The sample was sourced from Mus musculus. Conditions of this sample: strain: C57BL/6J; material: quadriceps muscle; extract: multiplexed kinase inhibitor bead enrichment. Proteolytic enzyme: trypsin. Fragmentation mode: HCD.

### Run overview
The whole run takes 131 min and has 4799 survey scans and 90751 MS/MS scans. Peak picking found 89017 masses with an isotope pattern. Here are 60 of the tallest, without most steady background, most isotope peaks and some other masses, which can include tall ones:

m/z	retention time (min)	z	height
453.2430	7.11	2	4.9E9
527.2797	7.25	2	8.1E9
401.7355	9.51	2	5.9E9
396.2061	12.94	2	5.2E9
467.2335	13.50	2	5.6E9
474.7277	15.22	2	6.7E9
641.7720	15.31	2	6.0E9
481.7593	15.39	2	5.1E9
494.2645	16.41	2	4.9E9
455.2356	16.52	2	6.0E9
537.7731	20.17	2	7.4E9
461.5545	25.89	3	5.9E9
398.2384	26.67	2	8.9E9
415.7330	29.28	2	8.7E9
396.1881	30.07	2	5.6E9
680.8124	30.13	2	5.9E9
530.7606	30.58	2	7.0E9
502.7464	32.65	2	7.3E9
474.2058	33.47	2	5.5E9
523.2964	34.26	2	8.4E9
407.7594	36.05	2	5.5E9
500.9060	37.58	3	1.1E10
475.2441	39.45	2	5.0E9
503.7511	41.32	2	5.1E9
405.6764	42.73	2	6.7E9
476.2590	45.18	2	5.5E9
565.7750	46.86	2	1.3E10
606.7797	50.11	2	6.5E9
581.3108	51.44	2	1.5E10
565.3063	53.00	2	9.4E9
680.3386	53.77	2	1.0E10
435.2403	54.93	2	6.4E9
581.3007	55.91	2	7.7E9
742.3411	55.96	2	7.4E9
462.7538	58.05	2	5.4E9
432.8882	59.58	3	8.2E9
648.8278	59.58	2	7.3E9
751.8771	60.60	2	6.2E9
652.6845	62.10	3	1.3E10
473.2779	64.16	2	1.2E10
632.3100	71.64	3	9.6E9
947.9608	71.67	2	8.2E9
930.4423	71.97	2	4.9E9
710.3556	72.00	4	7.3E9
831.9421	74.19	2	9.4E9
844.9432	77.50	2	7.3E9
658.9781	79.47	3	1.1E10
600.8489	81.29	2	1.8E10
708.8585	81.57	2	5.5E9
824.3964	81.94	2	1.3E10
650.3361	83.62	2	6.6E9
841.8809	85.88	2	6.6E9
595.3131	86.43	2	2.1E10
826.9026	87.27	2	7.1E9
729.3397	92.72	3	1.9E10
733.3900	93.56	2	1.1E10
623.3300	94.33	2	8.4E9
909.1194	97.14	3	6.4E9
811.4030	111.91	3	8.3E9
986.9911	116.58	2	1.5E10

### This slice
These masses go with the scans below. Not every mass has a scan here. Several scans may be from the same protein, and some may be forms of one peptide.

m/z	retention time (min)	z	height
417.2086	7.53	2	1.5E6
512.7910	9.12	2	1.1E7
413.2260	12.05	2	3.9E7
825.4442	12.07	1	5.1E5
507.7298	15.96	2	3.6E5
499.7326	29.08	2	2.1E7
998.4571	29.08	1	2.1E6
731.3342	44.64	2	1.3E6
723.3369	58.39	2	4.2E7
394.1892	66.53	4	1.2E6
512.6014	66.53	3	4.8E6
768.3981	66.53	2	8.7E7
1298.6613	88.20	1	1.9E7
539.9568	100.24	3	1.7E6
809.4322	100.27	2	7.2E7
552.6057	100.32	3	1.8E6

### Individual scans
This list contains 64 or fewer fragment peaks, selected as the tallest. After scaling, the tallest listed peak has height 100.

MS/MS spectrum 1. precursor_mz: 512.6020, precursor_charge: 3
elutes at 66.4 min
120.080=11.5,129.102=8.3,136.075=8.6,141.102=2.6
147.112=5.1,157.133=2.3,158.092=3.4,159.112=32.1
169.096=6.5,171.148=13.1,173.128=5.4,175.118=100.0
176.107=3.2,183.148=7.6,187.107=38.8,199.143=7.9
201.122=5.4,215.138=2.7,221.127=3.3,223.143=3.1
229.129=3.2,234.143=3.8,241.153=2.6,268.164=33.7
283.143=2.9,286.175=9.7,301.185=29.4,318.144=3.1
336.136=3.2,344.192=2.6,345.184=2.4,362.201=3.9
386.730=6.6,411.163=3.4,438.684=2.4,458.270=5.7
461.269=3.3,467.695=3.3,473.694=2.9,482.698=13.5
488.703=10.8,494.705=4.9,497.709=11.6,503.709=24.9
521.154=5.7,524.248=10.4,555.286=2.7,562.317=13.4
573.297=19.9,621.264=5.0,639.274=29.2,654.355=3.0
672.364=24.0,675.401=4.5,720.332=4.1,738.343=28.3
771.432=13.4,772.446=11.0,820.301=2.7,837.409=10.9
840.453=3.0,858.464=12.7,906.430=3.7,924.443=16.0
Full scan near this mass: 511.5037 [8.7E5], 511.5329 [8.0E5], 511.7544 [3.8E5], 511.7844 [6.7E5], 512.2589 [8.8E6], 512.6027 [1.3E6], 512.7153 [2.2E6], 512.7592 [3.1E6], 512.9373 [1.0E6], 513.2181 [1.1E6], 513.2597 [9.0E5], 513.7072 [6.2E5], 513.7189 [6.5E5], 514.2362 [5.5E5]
Fragment annotation: 120.08 [Imm-F], 129.10 [y1-H2O], 147.11 [y1], 221.13 [a2], 234.14 [y2], 318.14 [b3-H2O], 344.19 [y3-H2O], 362.20 [y3], 386.73 [y7 2+], 461.27 [y4], 562.32 [y5], 675.40 [y6], 772.45 [y7]
Top candidate: FTSIEDAPITVQSK - 0.90

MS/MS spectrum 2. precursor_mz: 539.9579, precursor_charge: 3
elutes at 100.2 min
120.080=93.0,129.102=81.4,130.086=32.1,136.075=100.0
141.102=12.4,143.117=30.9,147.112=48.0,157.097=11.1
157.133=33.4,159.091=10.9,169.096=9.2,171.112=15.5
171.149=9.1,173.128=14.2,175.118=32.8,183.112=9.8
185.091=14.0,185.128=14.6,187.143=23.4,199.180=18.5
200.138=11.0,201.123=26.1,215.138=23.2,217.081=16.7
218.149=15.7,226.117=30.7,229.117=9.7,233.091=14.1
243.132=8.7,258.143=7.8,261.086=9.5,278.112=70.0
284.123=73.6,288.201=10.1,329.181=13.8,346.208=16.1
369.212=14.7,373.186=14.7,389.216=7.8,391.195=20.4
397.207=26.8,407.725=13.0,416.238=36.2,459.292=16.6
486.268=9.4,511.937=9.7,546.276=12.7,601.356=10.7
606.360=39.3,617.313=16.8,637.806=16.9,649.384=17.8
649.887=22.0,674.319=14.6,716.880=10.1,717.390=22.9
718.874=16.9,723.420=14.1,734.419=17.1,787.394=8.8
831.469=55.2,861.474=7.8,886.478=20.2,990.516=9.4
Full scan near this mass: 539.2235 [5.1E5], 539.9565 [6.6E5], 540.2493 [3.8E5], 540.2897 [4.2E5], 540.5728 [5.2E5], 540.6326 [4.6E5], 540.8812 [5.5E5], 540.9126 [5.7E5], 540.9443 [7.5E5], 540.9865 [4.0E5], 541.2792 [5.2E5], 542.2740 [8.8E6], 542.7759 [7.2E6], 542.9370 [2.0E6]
Fragment annotation: 120.08 [Imm-F], 129.10 [y1-H2O], 130.09 [y1-NH3], 136.08 [Imm-Y], 141.10 [internal PA-CO], 147.11 [y1], 169.10 [internal PA], 200.14 [y2-H2O], 201.12 [y2-NH3], 218.15 [y2], 226.12 [internal PQ], 229.12 [internal DL], 261.09 [b2-NH3], 278.11 [b2], 284.12 [internal PAD], 329.18 [y3-NH3], 346.21 [y3], 373.19 [b3-H2O], 389.22 [internal QFI], 391.20 [b3], 397.21 [internal LPAD], 407.73 [y7-NH3 2+], 416.24 [y7 2+], 459.29 [y4], 486.27 [internal LPQF], 606.36 [y5], 674.32 [b6], 717.39 [y6-NH3], 734.42 [y6], 787.39 [b7], 831.47 [y7]
Top candidate: YNLPADLPQFIQAK - 0.99

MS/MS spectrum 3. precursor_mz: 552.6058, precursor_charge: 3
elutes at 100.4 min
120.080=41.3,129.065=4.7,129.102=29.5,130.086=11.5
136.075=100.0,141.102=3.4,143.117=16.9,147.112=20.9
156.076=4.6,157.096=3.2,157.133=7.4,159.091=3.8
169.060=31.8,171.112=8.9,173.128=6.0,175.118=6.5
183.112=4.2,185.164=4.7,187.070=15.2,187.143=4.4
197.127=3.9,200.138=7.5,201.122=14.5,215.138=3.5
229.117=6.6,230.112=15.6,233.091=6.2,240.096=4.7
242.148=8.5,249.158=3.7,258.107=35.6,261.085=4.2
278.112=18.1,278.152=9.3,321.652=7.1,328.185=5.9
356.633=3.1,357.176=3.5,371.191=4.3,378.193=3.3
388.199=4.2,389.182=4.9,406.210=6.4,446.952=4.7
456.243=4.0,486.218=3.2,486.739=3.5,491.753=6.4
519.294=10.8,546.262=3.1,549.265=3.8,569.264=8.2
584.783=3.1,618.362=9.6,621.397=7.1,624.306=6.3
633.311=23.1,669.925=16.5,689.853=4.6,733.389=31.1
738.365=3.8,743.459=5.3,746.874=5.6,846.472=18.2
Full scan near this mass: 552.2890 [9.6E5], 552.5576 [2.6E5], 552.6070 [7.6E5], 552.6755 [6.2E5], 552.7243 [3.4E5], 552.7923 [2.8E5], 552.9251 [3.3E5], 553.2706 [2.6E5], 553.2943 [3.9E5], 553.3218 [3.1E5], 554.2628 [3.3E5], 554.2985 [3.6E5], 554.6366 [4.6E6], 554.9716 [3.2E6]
Fragment annotation: 120.08 [Imm-F], 129.10 [y1-H2O], 130.09 [y1-NH3], 136.08 [Imm-Y], 147.11 [y1], 200.14 [y2-H2O], 201.12 [y2-NH3], 261.09 [b2-NH3], 278.11 [b2], 549.27 [y9 2+], 584.78 [y10 2+], 624.31 [y11-H2O 2+], 633.31 [y11 2+], 689.85 [y12 2+], 738.37 [y13-NH3 2+], 746.87 [y13 2+]
Top candidate: YNLPADLPQFIQAK plus a calcium ion in place of two protons (+37.947 Da), site not determined - 0.40

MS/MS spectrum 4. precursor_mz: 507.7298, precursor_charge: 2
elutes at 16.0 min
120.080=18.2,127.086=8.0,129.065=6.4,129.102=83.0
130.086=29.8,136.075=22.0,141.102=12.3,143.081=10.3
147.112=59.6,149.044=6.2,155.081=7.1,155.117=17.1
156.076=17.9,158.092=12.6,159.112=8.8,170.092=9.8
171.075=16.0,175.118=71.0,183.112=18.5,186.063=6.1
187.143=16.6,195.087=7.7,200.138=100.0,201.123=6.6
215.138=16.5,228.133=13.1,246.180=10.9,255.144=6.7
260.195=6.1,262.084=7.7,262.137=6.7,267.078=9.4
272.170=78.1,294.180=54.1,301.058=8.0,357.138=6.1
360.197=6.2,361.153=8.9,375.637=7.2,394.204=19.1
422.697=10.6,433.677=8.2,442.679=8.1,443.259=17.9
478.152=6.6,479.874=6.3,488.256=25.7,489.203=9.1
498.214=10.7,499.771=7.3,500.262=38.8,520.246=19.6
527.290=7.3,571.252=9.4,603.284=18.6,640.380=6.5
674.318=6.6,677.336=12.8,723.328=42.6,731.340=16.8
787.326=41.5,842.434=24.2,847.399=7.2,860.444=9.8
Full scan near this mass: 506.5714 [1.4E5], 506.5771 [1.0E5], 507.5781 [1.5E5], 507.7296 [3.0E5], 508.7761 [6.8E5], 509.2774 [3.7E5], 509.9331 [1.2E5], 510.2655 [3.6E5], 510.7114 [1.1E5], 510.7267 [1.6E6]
Fragment annotation: 129.10 [y1-H2O], 130.09 [y1-NH3], 136.08 [Imm-Y], 147.11 [y1], 200.14 [a2], 228.13 [b2], 571.25 [y4], 723.33 [y6-CH4SO], 787.33 [y6]
Top candidate: NISENM[Oxidation]YK - 0.35

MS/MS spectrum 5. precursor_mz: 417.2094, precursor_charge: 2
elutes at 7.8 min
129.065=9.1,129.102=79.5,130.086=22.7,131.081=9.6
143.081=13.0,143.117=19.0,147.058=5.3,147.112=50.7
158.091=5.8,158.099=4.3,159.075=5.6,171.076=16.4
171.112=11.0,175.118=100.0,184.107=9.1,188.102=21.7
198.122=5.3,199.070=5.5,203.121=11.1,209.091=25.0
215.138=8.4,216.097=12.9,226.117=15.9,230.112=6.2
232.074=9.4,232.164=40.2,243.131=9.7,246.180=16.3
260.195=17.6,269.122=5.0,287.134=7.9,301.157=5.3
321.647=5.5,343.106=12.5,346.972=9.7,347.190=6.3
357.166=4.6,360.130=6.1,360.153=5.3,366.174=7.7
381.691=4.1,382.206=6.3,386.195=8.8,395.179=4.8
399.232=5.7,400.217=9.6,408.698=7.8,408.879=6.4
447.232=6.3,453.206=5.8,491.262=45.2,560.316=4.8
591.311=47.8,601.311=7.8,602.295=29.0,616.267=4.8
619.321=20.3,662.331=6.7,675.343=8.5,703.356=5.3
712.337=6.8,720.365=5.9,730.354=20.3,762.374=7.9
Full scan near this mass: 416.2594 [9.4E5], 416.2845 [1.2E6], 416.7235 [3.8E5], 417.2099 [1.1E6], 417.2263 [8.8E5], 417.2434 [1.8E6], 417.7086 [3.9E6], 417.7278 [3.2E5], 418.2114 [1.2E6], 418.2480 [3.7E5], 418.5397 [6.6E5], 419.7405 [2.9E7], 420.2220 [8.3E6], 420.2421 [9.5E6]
Fragment annotation: 129.10 [y1-H2O], 130.09 [y1-NH3], 131.08 [a2], 147.11 [y1], 159.08 [b2], 381.69 [y6 2+], 408.70 [parent-NH3 2+], 447.23 [y3], 560.32 [y4], 675.34 [y5], 762.37 [y6]
Top candidate: ASDIHYK - 0.75

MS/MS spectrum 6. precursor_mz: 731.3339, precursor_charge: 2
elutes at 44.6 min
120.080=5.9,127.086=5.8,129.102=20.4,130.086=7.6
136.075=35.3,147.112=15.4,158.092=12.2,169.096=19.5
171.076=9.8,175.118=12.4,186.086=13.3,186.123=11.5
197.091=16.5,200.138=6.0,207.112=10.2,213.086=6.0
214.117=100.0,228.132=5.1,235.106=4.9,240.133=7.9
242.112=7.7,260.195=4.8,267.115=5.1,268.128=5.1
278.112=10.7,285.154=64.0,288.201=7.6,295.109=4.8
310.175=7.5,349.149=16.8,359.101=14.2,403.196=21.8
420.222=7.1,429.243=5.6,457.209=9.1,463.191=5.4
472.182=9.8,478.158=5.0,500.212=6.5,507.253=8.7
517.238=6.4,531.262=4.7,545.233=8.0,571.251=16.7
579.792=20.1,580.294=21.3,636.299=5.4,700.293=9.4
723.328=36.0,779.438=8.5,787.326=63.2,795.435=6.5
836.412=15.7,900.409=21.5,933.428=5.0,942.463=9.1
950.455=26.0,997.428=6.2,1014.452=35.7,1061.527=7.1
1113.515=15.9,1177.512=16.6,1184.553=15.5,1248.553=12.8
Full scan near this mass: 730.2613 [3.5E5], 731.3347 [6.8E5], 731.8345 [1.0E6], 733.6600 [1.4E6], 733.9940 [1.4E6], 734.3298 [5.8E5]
Fragment annotation: 129.10 [y1-H2O], 130.09 [y1-NH3], 136.08 [Imm-Y], 147.11 [y1], 158.09 [internal NA-CO], 186.09 [internal NA], 186.12 [a2], 197.09 [b2-NH3], 200.14 [internal NI-CO], 207.11 [internal AY-CO], 214.12 [b2], 228.13 [internal NI], 235.11 [internal AY], 268.13 [b3-NH3], 278.11 [internal YN], 285.15 [b3], 310.18 [y2], 349.15 [internal NAY], 457.21 [y3], 463.19 [internal NAYN], 478.16 [internal SENM[Oxidation]], 507.25 [y4-CH4SO], 545.23 [b5-NH3], 571.25 [y4], 636.30 [y5-CH4SO], 700.29 [y5], 723.33 [y6-CH4SO], 787.33 [y6], 836.41 [y7-CH4SO], 900.41 [y7], 950.46 [y8-CH4SO], 997.43 [y8-NH3], 1014.45 [y8], 1113.52 [y9-CH4SO], 1177.51 [y9], 1184.55 [y10-CH4SO], 1248.55 [y10]
Top candidate: VNAYNISENM[Oxidation]YK - 0.99

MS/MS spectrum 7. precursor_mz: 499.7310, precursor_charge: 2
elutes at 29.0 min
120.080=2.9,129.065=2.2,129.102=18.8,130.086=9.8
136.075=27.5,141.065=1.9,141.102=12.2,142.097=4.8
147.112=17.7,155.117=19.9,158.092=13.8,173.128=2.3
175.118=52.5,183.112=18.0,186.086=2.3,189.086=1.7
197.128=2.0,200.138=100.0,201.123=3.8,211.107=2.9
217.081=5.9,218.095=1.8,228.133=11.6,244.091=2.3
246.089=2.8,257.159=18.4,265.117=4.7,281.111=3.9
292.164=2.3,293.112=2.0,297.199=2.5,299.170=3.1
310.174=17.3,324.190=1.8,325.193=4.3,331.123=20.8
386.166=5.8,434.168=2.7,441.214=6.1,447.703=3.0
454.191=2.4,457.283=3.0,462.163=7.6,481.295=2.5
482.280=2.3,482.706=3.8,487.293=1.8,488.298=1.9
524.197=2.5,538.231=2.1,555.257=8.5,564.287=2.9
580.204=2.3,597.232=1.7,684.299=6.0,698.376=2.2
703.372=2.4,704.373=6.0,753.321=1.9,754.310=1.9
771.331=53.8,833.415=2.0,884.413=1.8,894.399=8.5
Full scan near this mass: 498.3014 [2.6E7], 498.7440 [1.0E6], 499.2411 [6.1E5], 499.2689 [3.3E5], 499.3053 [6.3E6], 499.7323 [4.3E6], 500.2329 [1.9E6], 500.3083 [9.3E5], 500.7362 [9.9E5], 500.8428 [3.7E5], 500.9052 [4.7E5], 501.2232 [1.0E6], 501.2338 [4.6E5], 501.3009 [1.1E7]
Fragment annotation: 129.10 [y1-H2O], 130.09 [y1-NH3], 136.08 [Imm-Y], 147.11 [y1], 173.13 [internal IS-CO], 183.11 [internal IS-H2O], 189.09 [internal SE-CO], 200.14 [a2], 201.12 [internal IS], 211.11 [b2-NH3], 217.08 [internal SE], 218.10 [internal NM-CO], 228.13 [b2], 244.09 [internal EN], 246.09 [internal NM], 292.16 [y2-H2O], 310.17 [y2], 331.12 [internal SEN], 386.17 [y6 2+], 441.21 [y3], 462.16 [internal SENM], 538.23 [y4-NH3], 555.26 [y4], 684.30 [y5], 753.32 [y6-H2O], 754.31 [y6-NH3], 771.33 [y6], 884.41 [y7]
Top candidate: NISENMYK - 0.99

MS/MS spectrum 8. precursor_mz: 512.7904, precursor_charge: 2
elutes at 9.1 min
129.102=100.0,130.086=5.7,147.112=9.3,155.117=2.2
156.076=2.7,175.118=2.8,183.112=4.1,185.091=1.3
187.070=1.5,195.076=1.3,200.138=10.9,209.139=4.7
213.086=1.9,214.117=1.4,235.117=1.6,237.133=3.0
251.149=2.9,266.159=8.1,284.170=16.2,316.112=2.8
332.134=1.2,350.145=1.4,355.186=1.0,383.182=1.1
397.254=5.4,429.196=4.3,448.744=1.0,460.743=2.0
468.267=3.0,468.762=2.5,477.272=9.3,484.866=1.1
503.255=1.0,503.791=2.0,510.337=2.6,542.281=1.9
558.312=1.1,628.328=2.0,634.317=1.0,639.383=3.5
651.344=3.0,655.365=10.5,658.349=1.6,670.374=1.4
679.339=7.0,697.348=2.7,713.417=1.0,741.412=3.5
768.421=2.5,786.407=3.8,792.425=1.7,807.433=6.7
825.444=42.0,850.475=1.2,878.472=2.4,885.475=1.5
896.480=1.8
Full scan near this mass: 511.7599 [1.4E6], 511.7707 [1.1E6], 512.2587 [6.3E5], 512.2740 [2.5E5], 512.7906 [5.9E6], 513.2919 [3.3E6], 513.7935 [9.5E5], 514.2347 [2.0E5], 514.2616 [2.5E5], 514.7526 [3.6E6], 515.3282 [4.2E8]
Fragment annotation: 129.10 [y1-H2O], 130.09 [y1-NH3], 147.11 [y1], 183.11 [b2-NH3], 185.09 [b4-NH3 2+], 187.07 [internal GE], 200.14 [b2], 251.15 [internal LH], 266.16 [y2-H2O], 284.17 [y2], 316.11 [internal GEE], 397.25 [y3], 429.20 [internal GEEI], 468.27 [y8-H2O 2+], 468.76 [y8-NH3 2+], 477.27 [y8 2+], 510.34 [y4], 628.33 [b6], 639.38 [y5], 713.42 [a7], 741.41 [b7], 768.42 [y6], 807.43 [y7-H2O], 825.44 [y7], 850.48 [a8], 878.47 [b8]
Top candidate: AKGEEILHK - 0.99

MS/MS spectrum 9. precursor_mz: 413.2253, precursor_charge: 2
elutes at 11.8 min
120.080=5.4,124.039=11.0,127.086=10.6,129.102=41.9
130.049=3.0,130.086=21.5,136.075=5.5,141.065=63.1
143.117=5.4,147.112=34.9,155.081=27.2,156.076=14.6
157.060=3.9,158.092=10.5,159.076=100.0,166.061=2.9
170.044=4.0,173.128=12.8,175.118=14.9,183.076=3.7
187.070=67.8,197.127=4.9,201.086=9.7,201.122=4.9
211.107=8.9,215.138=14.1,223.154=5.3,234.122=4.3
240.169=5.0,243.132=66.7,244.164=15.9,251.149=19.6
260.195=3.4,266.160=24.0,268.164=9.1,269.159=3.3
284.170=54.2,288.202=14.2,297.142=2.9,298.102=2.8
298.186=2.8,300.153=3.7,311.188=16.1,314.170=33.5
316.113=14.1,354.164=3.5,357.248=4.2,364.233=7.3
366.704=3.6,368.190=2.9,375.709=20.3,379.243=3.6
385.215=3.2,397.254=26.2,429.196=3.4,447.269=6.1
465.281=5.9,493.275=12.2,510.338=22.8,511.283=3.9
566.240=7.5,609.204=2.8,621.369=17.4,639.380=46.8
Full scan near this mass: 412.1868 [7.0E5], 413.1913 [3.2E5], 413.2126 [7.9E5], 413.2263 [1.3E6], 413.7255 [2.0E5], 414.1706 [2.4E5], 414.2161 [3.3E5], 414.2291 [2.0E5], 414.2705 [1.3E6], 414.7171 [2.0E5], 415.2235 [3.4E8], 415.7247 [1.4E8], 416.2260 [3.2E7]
Relative to scan 8, this peptide measures about 199.13 Da lighter. Shared peaks include that scan's y1, y2, y3, y4 and y5. Moved by the same mass: that scan's b6 to 429.20 (b4 here).
Fragment annotation: 129.10 [y1-H2O], 130.09 [y1-NH3], 147.11 [y1], 159.08 [a2], 187.07 [b2], 215.14 [internal EI-CO], 223.15 [internal LH-CO], 243.13 [internal EI], 251.15 [internal LH], 266.16 [y2-H2O], 284.17 [y2], 298.10 [b3-H2O], 311.19 [y5-H2O 2+], 316.11 [b3], 364.23 [internal ILH], 375.71 [y6-H2O 2+], 379.24 [y3-H2O], 397.25 [y3], 429.20 [b4], 493.28 [internal EILH], 510.34 [y4], 621.37 [y5-H2O], 639.38 [y5]
Top candidate: GEEILHK - 0.98

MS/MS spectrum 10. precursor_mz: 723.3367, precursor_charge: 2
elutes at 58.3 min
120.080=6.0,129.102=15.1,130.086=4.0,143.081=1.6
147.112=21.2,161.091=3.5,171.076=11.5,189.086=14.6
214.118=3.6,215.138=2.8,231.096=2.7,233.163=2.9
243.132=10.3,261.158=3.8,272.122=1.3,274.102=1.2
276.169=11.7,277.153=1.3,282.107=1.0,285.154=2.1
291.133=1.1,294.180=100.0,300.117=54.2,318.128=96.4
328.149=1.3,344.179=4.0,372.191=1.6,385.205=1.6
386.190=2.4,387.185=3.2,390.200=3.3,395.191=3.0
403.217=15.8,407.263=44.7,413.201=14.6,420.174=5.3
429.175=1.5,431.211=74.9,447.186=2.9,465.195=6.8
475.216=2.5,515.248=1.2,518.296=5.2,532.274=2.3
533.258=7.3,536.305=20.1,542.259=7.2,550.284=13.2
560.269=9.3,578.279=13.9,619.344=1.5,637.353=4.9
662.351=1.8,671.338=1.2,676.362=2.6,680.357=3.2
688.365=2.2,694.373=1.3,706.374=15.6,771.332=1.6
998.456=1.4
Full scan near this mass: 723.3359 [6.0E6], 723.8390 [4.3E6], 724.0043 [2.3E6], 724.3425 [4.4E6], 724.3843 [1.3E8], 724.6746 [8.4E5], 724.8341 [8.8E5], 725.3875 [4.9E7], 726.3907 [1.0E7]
Relative to scan 6, this peptide measures about 15.99 Da lighter. Recurring here: scan 6's b2, b3 and y1. Shifted by that mass: that scan's y6 to 771.33, y8 to 998.46.
Fragment annotation: 129.10 [y1-H2O], 130.09 [y1-NH3], 147.11 [y1], 214.12 [b2], 285.15 [b3], 771.33 [y6], 998.46 [y8]
Top candidate: VNAYNISENMYK - 0.90

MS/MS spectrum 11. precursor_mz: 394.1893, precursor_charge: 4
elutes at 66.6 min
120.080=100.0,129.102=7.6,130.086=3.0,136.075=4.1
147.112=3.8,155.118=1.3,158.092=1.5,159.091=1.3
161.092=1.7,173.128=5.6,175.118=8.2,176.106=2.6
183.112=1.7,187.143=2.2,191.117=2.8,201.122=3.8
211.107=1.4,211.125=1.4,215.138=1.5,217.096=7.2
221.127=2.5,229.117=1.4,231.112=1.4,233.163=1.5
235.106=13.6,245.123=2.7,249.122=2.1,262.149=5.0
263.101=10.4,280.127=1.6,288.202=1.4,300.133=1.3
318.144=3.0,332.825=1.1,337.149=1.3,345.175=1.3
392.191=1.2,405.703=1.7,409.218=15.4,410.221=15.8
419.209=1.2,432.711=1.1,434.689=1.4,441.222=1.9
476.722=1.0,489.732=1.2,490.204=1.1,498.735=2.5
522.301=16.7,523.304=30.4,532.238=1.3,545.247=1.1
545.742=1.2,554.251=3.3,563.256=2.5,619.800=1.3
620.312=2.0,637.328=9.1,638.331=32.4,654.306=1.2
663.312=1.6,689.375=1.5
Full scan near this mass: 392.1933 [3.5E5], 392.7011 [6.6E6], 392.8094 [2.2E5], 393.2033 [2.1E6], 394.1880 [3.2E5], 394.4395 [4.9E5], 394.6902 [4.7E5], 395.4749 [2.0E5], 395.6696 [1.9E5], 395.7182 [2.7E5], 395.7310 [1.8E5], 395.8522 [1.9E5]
Fragment annotation: none
Top candidate: no peptide assigned

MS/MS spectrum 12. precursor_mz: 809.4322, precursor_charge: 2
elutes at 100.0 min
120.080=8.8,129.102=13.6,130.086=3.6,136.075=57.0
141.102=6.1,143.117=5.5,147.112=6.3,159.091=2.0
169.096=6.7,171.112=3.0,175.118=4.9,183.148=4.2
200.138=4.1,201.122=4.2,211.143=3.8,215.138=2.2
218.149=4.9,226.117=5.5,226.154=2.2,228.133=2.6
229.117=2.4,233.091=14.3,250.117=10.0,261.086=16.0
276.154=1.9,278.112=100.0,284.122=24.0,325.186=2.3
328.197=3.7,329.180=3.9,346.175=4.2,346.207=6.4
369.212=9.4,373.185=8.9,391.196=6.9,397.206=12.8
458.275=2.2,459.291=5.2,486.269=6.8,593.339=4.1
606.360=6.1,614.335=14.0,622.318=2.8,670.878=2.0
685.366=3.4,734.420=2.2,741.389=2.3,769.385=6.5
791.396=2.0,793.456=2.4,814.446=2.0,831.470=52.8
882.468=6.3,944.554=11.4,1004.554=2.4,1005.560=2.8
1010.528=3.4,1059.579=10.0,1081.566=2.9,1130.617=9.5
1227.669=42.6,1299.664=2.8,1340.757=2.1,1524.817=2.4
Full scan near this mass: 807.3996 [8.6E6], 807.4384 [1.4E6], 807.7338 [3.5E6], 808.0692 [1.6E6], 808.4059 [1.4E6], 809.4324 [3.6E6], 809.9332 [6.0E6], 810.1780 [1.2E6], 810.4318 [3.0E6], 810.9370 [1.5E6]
The same neutral mass as scan 2, at another charge and at about the same time. Shared peaks include that scan's b3, y1, y2, y3, y4, y5, y6 and y7.
Fragment annotation: 120.08 [Imm-F], 129.10 [y1-H2O], 130.09 [y1-NH3], 136.08 [Imm-Y], 141.10 [internal PA-CO], 147.11 [y1], 169.10 [internal PA], 183.15 [internal LP-CO], 200.14 [y2-H2O], 201.12 [y2-NH3], 211.14 [internal LP], 218.15 [y2], 226.12 [internal PQ], 228.13 [internal NL], 229.12 [internal DL], 250.12 [a2], 261.09 [b2-NH3], 278.11 [b2], 284.12 [internal PAD], 325.19 [internal NLP], 328.20 [y3-H2O], 329.18 [y3-NH3], 346.21 [y3], 373.19 [b3-H2O], 391.20 [b3], 397.21 [internal LPAD], 459.29 [y4], 486.27 [internal LPQF], 606.36 [y5], 614.34 [y11 2+], 622.32 [internal PADLPQ], 670.88 [y12 2+], 685.37 [internal PQFIQA], 734.42 [y6], 769.39 [b7-H2O], 814.45 [y7-NH3], 831.47 [y7], 944.55 [y8], 1059.58 [y9], 1130.62 [y10], 1227.67 [y11], 1340.76 [y12]
Top candidate: YNLPADLPQFIQAK - 0.99

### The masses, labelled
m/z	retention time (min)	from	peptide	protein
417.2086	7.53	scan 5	ASDIHYK (uncertain)	Neb, if the peptide is right
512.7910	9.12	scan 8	AKGEEILHK	Neb
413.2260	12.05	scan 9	GEEILHK	Neb
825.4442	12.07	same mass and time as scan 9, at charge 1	GEEILHK	Neb
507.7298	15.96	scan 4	NISENM[Oxidation]YK (only a guess)	Neb, if the peptide is right
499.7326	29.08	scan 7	NISENMYK	Neb
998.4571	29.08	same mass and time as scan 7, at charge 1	NISENMYK	Neb
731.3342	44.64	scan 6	VNAYNISENM[Oxidation]YK	Neb
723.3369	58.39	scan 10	VNAYNISENMYK	Neb
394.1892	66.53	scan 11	no label	-
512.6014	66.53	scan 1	FTSIEDAPITVQSK	Neb
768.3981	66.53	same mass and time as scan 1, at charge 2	FTSIEDAPITVQSK	Neb
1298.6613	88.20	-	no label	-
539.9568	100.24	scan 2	YNLPADLPQFIQAK	Neb
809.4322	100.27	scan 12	YNLPADLPQFIQAK	Neb
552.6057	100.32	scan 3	YNLPADLPQFIQAK + a calcium ion in place of two protons (+37.947 Da) (site open) (only a guess)	Neb, if the peptide is right

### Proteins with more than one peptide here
- Scans 1, 2, 6, 7, 8, 9, 10 and 12: 6 peptides of Nebulin (Neb, A0A571BF58). These scans cover residues 988-1001 and 1014-1048 of its 7523 residues. Scans 3, 4 and 5 may belong here too.